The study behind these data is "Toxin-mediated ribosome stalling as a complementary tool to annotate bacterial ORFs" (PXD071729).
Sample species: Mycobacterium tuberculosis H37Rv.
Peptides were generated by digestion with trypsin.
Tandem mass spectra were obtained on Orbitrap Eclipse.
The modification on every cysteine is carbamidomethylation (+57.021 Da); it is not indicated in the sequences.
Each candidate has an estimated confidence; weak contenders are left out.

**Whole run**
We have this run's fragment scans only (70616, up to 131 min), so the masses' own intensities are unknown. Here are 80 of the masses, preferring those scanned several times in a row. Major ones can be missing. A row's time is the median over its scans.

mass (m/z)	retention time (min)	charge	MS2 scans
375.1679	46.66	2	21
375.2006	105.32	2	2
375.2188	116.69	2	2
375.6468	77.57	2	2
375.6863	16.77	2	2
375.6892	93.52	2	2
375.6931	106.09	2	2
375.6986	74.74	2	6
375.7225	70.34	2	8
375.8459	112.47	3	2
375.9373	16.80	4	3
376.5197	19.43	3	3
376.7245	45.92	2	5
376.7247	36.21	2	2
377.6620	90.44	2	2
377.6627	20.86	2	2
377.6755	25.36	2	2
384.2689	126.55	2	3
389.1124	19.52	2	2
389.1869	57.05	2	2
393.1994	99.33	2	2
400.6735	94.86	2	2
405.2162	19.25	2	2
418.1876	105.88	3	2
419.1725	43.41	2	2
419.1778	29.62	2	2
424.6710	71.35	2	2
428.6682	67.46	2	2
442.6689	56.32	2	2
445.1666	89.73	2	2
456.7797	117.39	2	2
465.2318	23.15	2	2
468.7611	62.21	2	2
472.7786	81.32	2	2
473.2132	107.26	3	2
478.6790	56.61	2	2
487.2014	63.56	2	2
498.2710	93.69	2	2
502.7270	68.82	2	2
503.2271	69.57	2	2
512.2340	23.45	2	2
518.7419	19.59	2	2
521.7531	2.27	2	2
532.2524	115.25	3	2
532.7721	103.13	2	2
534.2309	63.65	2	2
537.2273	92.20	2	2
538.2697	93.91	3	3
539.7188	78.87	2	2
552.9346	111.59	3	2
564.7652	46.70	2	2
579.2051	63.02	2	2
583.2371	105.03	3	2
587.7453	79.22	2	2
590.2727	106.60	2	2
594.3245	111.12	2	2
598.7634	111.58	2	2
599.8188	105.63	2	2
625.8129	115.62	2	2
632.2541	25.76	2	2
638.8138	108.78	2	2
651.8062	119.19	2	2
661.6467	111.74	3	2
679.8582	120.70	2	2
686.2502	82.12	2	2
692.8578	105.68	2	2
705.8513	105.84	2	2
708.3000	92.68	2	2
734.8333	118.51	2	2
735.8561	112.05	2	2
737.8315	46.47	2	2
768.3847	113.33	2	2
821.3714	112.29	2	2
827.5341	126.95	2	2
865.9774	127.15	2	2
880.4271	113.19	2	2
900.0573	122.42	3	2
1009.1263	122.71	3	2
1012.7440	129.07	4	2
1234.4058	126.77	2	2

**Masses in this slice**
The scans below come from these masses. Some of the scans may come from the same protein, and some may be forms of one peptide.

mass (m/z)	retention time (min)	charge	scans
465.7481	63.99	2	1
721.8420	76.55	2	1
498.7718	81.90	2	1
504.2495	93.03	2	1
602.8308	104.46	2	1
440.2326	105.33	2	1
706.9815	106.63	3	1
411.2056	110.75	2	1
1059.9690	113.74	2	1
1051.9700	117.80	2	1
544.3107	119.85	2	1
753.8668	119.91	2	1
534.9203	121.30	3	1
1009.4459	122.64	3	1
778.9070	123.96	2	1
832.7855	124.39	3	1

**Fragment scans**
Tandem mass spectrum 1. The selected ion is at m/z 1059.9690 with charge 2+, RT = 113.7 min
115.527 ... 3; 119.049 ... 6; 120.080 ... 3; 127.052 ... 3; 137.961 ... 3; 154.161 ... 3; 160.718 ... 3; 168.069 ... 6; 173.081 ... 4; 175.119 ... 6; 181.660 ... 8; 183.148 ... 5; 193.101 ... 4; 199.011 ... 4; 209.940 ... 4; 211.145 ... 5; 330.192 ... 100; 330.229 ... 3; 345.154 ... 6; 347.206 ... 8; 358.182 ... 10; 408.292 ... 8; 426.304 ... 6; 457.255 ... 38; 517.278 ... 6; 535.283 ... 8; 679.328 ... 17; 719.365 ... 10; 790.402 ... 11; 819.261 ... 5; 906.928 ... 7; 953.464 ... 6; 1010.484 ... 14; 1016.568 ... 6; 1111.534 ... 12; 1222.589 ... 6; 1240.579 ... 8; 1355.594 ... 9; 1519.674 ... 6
Peak labels: 1010.484 is y10 | 1111.534 is y11 | 790.402 is y8 | 719.365 is y7 | 1355.594 is y13 | 1240.579 is y12 | 347.206 is y3 | 175.119 is y1 | 953.464 is y9
Leading candidate: DGAPLM(+15.99)YDETGYAGLSDTAR - high, 90%

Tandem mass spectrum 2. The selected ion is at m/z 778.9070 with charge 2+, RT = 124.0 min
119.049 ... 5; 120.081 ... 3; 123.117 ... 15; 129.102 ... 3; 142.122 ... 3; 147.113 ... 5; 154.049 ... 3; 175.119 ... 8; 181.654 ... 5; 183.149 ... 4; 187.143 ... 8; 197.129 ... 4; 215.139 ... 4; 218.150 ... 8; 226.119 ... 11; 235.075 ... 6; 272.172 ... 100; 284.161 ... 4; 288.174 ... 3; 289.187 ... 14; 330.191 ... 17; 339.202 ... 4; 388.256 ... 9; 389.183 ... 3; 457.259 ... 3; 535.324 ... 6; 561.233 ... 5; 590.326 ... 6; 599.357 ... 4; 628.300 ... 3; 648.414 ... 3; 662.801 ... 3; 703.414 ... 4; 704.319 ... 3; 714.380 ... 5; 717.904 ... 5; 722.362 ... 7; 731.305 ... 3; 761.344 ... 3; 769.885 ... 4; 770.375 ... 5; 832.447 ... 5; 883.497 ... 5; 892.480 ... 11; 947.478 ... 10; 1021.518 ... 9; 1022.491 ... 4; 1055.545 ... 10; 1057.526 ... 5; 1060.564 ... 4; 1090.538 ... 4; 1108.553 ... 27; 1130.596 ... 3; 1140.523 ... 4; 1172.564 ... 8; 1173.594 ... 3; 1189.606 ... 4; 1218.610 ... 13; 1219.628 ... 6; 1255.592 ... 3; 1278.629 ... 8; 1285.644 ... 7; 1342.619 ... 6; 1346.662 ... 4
Peak labels: 272.172 is y2 | 1218.610 is y11 | 1055.545 is y10 | 175.119 is y1 | 722.362 is y13^2 | 1285.644 is b12 | 883.497 is y8 | 1057.526 is b10 | 561.233 is PQYGD internal | 339.202 is b3 | 183.149 is a2 | 1346.662 is y12 | 599.357 is y5 | 389.183 is PQY internal
Leading candidate: LPQYGDANVVLDPR - very high, 99%
Probably co-isolated: LTSM(+15.99)SEDELFVAAK [z=2] - 147.113 is y1 | 215.139 is b2 | 218.150 is y2 | 289.187 is y3 | 388.256 is y4 | 535.324 is y5 | 892.480 is y8 | 1021.518 is y9 | 1108.553 is y10 | 1255.592 is y11 | 1342.619 is y12

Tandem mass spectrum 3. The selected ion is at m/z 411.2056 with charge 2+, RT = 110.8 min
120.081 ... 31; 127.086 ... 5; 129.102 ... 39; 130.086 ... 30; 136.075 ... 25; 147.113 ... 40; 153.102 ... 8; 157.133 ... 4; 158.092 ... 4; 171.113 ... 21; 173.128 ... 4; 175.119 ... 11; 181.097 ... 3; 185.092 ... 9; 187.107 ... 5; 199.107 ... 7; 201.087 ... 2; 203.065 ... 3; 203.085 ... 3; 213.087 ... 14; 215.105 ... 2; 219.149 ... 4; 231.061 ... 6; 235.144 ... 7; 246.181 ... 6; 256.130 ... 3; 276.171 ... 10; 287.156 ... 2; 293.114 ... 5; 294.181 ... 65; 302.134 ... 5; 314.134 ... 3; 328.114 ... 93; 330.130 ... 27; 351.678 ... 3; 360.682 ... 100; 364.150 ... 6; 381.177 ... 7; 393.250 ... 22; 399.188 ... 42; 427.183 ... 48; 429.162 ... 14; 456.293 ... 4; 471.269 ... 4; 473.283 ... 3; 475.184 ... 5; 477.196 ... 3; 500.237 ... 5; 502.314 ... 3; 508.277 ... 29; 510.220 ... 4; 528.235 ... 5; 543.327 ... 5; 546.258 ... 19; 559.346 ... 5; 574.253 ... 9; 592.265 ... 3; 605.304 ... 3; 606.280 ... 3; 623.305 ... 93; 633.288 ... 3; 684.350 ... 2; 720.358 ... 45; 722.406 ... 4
Peak labels: 360.682 is y6^2 | 623.305 is y5 | 328.114 is PDD internal | 294.181 is y2 | 427.183 is PDDV internal | 720.358 is y6 | 147.113 is y1 | 129.102 is y1-H2O | 120.081 is imm F | 130.086 is y1-NH3 | 508.277 is y4 | 330.130 is DDV internal | 393.250 is y3 | 171.113 is a2 | 213.087 is PD internal | 429.162 is b4 | 276.171 is y2-H2O | 185.092 is PD-CO internal | 574.253 is PDDVF internal | 199.107 is b2 | 231.061 is DD internal | 187.107 is DV-CO internal | 528.235 is b5 | 500.237 is a5 | 510.220 is b5-H2O | 606.280 is y5-NH3 | 351.678 is y6-H2O^2 | 181.097 is b2-H2O | 314.134 is b3 | 203.065 is DD-CO internal | 477.196 is DDVF internal | 215.105 is DV internal
Leading candidate: TPDDVFK - very high, 99%

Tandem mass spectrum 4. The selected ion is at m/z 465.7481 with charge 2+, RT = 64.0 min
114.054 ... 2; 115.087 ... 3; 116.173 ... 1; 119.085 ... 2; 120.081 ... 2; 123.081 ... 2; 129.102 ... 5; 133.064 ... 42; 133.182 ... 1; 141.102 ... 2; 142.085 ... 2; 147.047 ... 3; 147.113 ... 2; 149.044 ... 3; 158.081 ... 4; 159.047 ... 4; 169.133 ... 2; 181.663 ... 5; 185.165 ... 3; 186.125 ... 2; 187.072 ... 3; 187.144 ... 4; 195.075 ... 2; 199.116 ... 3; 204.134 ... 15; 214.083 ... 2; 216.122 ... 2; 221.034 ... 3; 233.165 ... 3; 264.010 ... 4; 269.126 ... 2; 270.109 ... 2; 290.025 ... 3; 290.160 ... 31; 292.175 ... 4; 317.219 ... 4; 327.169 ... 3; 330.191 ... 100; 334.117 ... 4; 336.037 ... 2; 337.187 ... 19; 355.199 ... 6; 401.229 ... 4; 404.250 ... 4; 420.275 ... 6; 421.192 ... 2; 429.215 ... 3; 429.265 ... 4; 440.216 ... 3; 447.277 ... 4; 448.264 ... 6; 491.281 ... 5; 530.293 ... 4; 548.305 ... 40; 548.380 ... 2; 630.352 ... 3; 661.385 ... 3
Peak labels: 548.305 is y6 | 204.134 is y2 | 491.281 is y5 | 129.102 is y1-H2O | 401.229 is y9-H2O^2 | 530.293 is y6-H2O | 404.250 is y4 | 317.219 is y3 | 661.385 is y7 | 440.216 is b5 | 270.109 is b3 | 186.125 is y2-H2O | 147.113 is y1
Leading candidate: (-17.03)-QGTIGSSIGK - very high, 99%

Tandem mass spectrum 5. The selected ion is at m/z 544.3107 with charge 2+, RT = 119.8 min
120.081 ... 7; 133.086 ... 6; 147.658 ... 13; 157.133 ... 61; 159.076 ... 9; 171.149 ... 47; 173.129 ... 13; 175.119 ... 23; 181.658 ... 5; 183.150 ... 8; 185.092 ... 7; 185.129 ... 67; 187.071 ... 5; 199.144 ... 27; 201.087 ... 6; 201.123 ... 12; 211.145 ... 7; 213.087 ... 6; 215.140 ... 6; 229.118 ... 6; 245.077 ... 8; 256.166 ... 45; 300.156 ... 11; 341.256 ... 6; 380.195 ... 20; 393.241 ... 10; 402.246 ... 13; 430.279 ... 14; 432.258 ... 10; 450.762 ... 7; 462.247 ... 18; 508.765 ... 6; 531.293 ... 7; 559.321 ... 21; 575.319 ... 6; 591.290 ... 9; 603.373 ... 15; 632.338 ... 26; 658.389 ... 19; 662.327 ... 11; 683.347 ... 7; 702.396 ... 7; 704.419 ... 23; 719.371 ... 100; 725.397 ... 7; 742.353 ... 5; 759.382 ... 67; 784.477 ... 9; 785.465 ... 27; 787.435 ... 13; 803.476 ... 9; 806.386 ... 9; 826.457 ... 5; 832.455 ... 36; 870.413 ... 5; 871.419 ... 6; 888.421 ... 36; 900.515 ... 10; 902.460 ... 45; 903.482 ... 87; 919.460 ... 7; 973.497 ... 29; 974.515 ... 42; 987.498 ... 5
Peak labels: 719.371 is y6 | 903.482 is y8 | 185.129 is b2 | 157.133 is a2 | 256.166 is b3 | 832.455 is y7 | 632.338 is y5 | 175.119 is y1 | 173.129 is LS-CO internal | 402.246 is y3 | 201.123 is LS internal | 531.293 is y4
Leading candidate: LAALSTEINR - very high, 99%
Probably co-isolated: IADEVEAALR [z=2] - 300.156 is b3 | 430.279 is y4 | 559.321 is y5 | 658.389 is y6 | 787.435 is y7 | 902.460 is y8 | 973.497 is y9

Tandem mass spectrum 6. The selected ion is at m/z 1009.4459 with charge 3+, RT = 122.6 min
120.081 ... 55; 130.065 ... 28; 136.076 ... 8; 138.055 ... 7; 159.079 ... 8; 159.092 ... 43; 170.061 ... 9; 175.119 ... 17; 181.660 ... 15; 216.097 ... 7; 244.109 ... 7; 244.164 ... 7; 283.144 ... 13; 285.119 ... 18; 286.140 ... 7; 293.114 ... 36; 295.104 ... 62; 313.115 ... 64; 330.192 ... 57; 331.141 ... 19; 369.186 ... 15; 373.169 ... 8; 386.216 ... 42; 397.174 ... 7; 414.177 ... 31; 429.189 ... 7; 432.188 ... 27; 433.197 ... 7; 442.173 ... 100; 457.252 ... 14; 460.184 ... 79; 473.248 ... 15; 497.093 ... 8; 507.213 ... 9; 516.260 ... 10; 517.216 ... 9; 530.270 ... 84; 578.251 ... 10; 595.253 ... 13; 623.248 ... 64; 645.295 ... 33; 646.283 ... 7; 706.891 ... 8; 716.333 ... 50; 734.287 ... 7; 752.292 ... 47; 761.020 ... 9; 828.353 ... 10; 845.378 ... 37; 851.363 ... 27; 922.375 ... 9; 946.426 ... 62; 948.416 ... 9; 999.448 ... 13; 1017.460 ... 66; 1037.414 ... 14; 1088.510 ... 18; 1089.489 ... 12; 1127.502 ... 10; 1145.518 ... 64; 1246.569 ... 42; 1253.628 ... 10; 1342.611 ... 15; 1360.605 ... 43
Peak labels: 442.173 is b5-H2O | 530.270 is y5 | 460.184 is b5 | 1017.460 is y10 | 623.248 is b6 | 1145.518 is y12 | 313.115 is b4 | 295.104 is b4-H2O | 946.426 is y9 | 120.081 is imm F | 716.333 is y7 | 752.292 is b7 | 159.092 is imm W | 1360.605 is y14 | 1246.569 is y13 | 386.216 is y3 | 845.378 is y8 | 293.114 is YE internal | 645.295 is y6 | 432.188 is a5 | 851.363 is b8 | 331.141 is SGW internal | 285.119 is a4 | 1088.510 is y11 | 175.119 is y1 | 473.248 is y4 | 1342.611 is y14-H2O | 369.186 is y3-NH3 | 1037.414 is b10 | 595.253 is a6 | 999.448 is y10-H2O | 828.353 is y8-NH3 | 1127.502 is y12-H2O | 507.213 is YEVD internal | 136.076 is imm Y | 373.169 is WW internal | 286.140 is VDA internal | 734.287 is b7-H2O | 244.109 is GW internal | 216.097 is NT internal
Leading candidate: AN(-17.03)GSFYEVDAISGWWNTGAATEADGSPNR - moderate, 70% / anything else - very low, 30%

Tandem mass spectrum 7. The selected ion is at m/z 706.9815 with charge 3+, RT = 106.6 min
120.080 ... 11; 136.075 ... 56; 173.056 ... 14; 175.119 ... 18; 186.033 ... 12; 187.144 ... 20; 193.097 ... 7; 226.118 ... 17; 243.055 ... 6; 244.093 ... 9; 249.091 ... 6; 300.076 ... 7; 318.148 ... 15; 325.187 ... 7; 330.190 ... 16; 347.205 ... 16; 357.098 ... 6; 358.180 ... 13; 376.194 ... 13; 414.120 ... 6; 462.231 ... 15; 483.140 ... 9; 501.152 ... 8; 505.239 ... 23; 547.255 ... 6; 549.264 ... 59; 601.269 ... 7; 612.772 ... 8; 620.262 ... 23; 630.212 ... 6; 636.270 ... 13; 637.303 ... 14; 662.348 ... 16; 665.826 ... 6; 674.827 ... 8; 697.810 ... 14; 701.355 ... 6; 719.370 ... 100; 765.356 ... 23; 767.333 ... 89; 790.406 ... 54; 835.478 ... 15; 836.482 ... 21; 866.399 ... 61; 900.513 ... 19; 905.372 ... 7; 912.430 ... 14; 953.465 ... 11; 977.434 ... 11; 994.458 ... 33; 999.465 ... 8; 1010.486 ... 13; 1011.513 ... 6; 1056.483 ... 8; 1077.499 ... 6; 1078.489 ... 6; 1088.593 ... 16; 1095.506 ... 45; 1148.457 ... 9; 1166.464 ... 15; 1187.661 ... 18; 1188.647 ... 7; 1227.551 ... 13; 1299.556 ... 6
Same neutral mass as scan 1, in a different charge state, but 7 min earlier. Recurring here: that scan's y1, y3, y7, y8, y9 and y10.
Peak labels: 719.370 is y7 | 549.264 is y5 | 136.075 is imm Y | 790.406 is y8 | 175.119 is y1 | 226.118 is GAP internal | 662.348 is y6 | 347.205 is y3 | 1166.464 is b11 | 462.231 is y4 | 173.056 is b2 | 636.270 is PLM(+15.99)YD internal | 358.180 is PLM(+15.99) internal | 1010.486 is y10 | 953.465 is y9 | 244.093 is b3 | 1148.457 is b11-H2O | 601.269 is b6 | 701.355 is y7-H2O
Leading candidate: DGAPLM(+15.99)YDETGYAGLSDTAR - very high, 99%
Probably co-isolated: LGM(+15.99)TQVFDESNR [z=2] - 318.148 is b3 | 376.194 is y3 | 505.239 is y4 | 547.255 is b5 | 620.262 is y5 | 767.333 is y6 | 866.399 is y7 | 994.458 is y8 | 1095.506 is y9 | 1299.556 is y11

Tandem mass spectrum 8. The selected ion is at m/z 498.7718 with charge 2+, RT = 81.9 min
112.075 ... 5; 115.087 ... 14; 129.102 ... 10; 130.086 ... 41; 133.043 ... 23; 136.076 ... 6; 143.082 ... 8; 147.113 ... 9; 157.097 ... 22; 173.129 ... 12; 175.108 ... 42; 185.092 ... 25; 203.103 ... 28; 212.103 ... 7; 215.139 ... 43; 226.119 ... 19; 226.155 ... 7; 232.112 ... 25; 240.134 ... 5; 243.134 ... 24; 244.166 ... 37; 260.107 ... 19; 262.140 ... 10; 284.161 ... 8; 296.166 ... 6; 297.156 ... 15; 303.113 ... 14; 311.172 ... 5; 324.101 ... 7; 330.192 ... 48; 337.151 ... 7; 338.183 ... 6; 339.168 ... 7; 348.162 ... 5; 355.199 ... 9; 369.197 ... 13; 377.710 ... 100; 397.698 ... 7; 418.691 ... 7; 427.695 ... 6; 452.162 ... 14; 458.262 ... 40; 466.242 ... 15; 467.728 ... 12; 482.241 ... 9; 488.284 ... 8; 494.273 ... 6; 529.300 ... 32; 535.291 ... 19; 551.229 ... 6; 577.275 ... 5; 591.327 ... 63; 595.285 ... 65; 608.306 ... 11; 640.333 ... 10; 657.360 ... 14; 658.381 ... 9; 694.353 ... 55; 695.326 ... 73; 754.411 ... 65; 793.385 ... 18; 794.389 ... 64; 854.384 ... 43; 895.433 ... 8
Peak labels: 377.710 is y7^2 | 754.411 is y7 | 215.139 is a2 | 130.086 is y1-NH3 | 458.262 is y4 | 529.300 is y5 | 243.134 is b2 | 297.156 is PQA internal | 657.360 is y6 | 369.197 is y7-NH3^2 | 608.306 is PQAPVD internal | 640.333 is y6-NH3 | 262.140 is y2 | 129.102 is y1-H2O | 147.113 is y1
Leading candidate: IEPQAPVDK - very high, 99%
Probably co-isolated: AACVEQYR [z=2] - 143.082 is b2 | 303.113 is b3 | 338.183 is y2 | 466.242 is y3 | 595.285 is y4 | 694.353 is y5 | 854.384 is y6

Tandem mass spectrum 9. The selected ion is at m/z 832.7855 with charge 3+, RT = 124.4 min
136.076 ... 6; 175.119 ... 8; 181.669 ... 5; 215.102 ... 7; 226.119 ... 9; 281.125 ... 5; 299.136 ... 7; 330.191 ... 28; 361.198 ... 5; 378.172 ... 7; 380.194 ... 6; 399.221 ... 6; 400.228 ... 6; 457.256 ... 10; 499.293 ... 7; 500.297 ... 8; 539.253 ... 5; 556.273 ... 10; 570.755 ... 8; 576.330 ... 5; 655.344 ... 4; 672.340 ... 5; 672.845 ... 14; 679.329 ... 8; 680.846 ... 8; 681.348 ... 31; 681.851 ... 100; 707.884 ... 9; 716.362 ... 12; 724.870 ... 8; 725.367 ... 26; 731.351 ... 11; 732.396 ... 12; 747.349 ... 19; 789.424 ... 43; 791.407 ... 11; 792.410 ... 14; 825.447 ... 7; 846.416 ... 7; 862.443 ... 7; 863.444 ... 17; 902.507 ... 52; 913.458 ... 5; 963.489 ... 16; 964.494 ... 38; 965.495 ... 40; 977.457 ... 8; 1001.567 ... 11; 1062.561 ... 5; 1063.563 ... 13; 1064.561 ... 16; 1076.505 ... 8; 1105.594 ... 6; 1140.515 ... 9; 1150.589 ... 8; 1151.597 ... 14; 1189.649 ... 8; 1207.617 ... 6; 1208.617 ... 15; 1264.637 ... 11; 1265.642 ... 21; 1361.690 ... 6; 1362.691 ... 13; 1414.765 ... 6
Peak labels: 902.507 is y9 | 789.424 is y8 | 1064.561 is b12-H2O | 732.396 is y7 | 1001.567 is y10 | 556.273 is b6 | 707.884 is y14^2 | 175.119 is y1 | 1189.649 is y12 | 825.447 is b9 | 1414.765 is y14 | 539.253 is b6-NH3 | 655.344 is b7
Leading candidate: GVNDAVVAVVASPQSTVIGGATQTVR - high, 90%
Probably co-isolated: VDSPGGSVTASETIWR [z=2] - 215.102 is b2 | 361.198 is y2 | 791.407 is y6 | 862.443 is y7 | 963.489 is y8 | 1062.561 is y9

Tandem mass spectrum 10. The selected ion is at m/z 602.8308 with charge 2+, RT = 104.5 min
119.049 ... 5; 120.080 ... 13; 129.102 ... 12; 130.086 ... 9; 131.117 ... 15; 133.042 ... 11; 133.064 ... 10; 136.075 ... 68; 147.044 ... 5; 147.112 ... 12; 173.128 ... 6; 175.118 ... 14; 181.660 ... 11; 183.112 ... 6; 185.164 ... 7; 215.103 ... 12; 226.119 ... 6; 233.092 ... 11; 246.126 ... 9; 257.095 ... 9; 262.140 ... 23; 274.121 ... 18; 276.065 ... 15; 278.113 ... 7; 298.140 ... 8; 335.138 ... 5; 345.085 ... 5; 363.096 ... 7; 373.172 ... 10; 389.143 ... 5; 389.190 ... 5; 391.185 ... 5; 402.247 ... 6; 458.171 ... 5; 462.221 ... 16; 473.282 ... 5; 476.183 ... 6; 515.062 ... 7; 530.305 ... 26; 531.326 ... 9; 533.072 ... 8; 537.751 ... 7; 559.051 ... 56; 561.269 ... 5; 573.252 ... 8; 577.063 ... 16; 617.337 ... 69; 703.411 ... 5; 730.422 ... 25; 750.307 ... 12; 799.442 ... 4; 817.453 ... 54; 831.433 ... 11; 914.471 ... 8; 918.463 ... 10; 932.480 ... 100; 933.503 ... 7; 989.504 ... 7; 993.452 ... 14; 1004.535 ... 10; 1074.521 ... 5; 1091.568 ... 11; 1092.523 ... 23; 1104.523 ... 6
Peak labels: 175.118 is y1 | 1091.568 is y10 | 1004.535 is y9 | 933.503 is y8 | 183.112 is b2-H2O | 173.128 is a2 | 703.411 is y6
Leading candidate: ISATEINTTVR - high, 90%
Probably co-isolated: LCDSLSGAQVR [z=2] - 274.121 is b2 | 402.247 is y3 | 473.282 is y4 | 476.183 is b4 | 530.305 is y5 | 617.337 is y6 | 730.422 is y7 | 817.453 is y8 | 932.480 is y9

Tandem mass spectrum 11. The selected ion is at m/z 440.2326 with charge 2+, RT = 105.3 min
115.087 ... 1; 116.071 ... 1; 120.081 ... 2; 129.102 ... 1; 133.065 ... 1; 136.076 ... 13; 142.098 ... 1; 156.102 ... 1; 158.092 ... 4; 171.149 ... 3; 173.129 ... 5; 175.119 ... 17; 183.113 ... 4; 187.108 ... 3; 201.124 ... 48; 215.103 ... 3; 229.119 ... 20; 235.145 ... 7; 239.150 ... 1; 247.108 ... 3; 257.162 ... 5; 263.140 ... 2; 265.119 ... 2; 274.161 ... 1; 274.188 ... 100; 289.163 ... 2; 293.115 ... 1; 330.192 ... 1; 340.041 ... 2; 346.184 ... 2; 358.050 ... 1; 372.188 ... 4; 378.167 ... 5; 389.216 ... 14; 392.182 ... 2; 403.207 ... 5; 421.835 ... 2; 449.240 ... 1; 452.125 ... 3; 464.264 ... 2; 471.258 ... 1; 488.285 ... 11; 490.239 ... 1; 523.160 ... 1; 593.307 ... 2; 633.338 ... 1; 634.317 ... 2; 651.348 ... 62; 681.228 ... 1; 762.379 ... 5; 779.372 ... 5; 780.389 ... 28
Peak labels: 274.188 is y2 | 651.348 is y5 | 201.124 is a2 | 780.389 is y6 | 229.119 is b2 | 175.119 is y1 | 389.216 is y3 | 136.076 is imm Y | 488.285 is y4 | 235.145 is YV-CO internal | 762.379 is y6-H2O | 378.167 is YVD internal | 257.162 is y2-NH3 | 372.188 is y3-NH3 | 158.092 is y1-NH3 | 187.108 is VD-CO internal | 215.103 is VD internal | 263.140 is YV internal | 265.119 is EY-CO internal | 634.317 is y5-NH3 | 392.182 is b3 | 471.258 is y4-NH3 | 293.115 is EY internal | 633.338 is y5-H2O
Leading candidate: VEYVDVR - very high, 99%

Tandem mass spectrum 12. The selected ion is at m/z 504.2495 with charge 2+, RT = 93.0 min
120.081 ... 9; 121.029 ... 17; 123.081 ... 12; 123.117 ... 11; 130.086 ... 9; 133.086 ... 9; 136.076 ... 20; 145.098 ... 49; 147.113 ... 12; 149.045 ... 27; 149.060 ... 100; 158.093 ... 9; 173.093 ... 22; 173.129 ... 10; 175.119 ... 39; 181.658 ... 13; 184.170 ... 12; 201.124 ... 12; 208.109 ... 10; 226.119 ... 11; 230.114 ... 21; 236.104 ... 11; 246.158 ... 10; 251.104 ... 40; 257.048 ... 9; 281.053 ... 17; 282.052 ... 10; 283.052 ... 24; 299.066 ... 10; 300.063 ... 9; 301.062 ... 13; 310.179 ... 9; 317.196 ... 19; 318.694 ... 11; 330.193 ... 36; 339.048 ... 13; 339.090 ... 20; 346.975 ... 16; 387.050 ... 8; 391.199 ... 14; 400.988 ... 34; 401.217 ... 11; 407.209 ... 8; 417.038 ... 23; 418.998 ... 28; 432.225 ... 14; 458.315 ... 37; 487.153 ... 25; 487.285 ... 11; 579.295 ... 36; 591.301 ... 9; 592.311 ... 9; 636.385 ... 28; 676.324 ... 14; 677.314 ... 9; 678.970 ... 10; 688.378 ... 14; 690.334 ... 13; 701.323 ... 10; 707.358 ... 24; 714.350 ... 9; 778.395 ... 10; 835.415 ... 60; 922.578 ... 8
Peak labels: 835.415 is y8 | 145.098 is a2 | 175.119 is y1 | 579.295 is y5 | 707.358 is y6 | 173.093 is b2 | 230.114 is b3 | 317.196 is y3 | 432.225 is y4 | 690.334 is y6-NH3 | 778.395 is y7 | 246.158 is y2 | 120.081 is imm F | 158.093 is y1-NH3
Leading candidate: TAGAQFDAAR - very high, 99%

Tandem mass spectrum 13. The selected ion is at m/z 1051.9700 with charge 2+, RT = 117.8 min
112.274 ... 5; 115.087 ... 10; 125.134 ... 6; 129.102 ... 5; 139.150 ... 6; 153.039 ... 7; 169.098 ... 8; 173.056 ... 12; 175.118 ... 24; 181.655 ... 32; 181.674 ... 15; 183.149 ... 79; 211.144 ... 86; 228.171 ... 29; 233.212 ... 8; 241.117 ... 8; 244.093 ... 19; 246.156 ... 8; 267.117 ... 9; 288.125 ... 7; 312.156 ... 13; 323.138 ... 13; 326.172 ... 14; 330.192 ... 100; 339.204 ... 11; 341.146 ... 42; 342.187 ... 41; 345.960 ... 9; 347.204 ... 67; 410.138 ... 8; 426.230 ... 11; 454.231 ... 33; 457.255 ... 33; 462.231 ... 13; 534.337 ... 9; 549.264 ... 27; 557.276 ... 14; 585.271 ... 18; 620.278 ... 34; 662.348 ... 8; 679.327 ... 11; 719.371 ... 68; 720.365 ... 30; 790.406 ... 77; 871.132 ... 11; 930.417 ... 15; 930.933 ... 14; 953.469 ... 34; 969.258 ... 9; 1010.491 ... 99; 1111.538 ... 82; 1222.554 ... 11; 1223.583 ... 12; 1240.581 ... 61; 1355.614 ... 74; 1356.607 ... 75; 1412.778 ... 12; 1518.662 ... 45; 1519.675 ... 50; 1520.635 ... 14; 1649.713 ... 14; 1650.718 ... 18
Relative to scan 7, the neutral mass is about 16.00 Da lighter. Shared peaks include that scan's y3, y4, y5, y6, y7, y8, y9 and y10. Shifted by that mass: scan 7's b6 to 585.271.
Peak labels: 1010.491 is y10 | 211.144 is PL internal | 1111.538 is y11 | 183.149 is PL-CO internal | 790.406 is y8 | 1356.607 is y13 13C | 1355.614 is y13 | 719.371 is y7 | 347.204 is y3 | 1240.581 is y12 | 1519.675 is y14 13C | 1518.662 is y14 | 341.146 is b4 | 342.187 is PLM internal | 953.469 is y9 | 620.278 is PLMYD internal | 454.231 is b5 | 549.264 is y5 | 175.118 is y1 | 244.093 is b3 | 585.271 is b6 | 1650.718 is y15 13C | 557.276 is a6 | 1649.713 is y15 | 462.231 is y4 | 323.138 is b4-H2O | 173.056 is b2 | 339.204 is GAPL internal | 169.098 is AP internal | 246.156 is y2 | 662.348 is y6 | 410.138 is MYD internal
Leading candidate: DGAPLMYDETGYAGLSDTAR - very high, 99%

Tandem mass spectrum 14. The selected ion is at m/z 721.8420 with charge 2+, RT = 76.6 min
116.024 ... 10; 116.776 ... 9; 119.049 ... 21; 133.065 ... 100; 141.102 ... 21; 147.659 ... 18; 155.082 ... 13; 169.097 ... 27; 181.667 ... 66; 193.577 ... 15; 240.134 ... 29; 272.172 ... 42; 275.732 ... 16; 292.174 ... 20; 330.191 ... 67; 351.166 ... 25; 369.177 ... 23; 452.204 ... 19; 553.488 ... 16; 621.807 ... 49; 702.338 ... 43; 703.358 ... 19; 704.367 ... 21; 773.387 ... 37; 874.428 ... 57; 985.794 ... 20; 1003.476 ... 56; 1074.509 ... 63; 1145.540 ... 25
Peak labels: 1074.509 is y10 | 874.428 is y8 | 1003.476 is y9 | 621.807 is y12^2 | 702.338 is y6 | 272.172 is y2 | 773.387 is y7 | 240.134 is APA internal | 169.097 is AP internal | 1145.540 is y11 | 351.166 is b4-H2O | 369.177 is b4 | 141.102 is AP-CO internal
Leading candidate: EAPAAETATAEEPR - very high, 99%

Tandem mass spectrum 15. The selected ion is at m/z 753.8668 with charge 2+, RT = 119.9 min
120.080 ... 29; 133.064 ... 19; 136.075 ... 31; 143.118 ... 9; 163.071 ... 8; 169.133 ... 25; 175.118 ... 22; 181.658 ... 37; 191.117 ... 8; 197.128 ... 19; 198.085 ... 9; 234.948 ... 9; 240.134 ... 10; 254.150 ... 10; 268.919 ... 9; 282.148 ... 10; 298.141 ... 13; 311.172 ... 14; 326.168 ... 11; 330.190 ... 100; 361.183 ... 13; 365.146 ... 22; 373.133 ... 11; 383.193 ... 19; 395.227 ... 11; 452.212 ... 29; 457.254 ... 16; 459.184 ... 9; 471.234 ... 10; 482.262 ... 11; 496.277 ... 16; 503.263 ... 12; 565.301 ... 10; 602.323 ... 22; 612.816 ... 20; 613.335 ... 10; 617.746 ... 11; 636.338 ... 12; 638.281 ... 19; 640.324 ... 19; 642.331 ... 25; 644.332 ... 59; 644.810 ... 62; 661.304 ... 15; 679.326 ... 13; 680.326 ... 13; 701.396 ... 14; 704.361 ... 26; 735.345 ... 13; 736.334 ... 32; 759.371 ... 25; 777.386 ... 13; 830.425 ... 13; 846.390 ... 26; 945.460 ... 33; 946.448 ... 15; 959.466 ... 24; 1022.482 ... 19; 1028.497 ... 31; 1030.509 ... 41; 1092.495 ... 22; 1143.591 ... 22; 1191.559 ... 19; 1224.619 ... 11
Peak labels: 644.810 is y12^2 | 945.460 is y9 | 1028.497 is y10-CH4SO | 120.080 is imm F | 175.118 is y1 | 602.323 is y6 | 1092.495 is y10 | 612.816 is y12-CH4SO^2 | 1191.559 is y11 | 701.396 is y7 | 680.326 is y13^2 | 830.425 is y8 | 361.183 is y3 | 503.263 is y5 | 1224.619 is y12-CH4SO | 191.117 is a2
Leading candidate: FAPVM(+15.99)DEVVAAADR - very high, 99%

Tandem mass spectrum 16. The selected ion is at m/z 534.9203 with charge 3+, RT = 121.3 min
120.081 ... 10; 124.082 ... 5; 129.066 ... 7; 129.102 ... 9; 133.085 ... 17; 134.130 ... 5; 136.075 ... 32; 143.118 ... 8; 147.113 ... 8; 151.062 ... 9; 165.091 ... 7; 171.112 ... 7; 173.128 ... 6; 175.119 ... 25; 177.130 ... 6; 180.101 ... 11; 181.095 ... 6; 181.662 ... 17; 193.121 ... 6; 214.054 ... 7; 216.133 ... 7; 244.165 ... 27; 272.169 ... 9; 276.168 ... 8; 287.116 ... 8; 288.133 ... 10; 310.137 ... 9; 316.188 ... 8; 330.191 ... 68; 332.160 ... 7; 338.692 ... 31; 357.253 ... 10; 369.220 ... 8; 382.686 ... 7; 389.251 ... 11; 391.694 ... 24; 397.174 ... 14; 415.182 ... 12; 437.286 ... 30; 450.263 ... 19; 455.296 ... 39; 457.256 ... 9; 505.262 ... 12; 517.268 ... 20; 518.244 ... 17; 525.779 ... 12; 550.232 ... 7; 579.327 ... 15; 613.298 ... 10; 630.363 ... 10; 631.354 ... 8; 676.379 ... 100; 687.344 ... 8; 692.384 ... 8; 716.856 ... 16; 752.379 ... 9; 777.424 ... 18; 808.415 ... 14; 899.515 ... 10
Peak labels: 676.379 is y5 | 136.075 is imm Y | 338.692 is y5^2 | 175.119 is y1 | 777.424 is y6 | 579.327 is y4 | 505.262 is y8-H2O^2 | 415.182 is PTES internal | 389.251 is y3 | 276.168 is y2
Leading candidate: TM(+15.99)PTESYTPW(+3.99)ITR - high, 90%

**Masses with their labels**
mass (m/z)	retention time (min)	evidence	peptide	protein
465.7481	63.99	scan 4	(-17.03)-QGTIGSSIGK	pra
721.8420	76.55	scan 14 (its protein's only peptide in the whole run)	EAPAAETATAEEPR	lucA (rests on one peptide)
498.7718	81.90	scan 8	IEPQAPVDK	glnA1
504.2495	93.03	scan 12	TAGAQFDAAR	glgP
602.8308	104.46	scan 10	ISATEINTTVR	pks5
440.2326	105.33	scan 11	VEYVDVR	glnA1
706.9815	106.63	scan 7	DGAPLM(+15.99)YDETGYAGLSDTAR	glnA1
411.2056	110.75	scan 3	TPDDVFK	glnA1
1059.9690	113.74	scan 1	DGAPLM(+15.99)YDETGYAGLSDTAR	glnA1
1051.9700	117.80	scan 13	DGAPLMYDETGYAGLSDTAR	glnA1
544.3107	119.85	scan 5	LAALSTEINR	aroA
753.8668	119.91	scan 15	FAPVM(+15.99)DEVVAAADR	purQ
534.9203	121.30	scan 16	TM(+15.99)PTESYTPW(+3.99)ITR	pra
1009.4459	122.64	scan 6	AN(-17.03)GSFYEVDAISGWWNTGAATEADGSPNR (uncertain)	glnA1, if the peptide is right
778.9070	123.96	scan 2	LPQYGDANVVLDPR	vapB45
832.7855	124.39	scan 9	GVNDAVVAVVASPQSTVIGGATQTVR	pks5

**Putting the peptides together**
- Scans 1, 3, 7, 8, 11 and 13: 4 peptides of Glutamine synthetase (glnA1, P9WN39). These scans cover residues 5-11, 18-24, 284-303 and 395-403 of its 478 residues. Scan 6 may belong here too.
- Scans 4 and 16: 2 peptides of Proline-rich antigen homolog (pra, P9WIM7). These scans cover residues 82-94 and 168-177 of its 240 residues.
- Scans 9 and 10: 2 peptides of Mycocerosic acid synthase-like polyketide synthase (pks5, O53901). These scans cover residues 690-715 and 2078-2088 of its 2108 residues.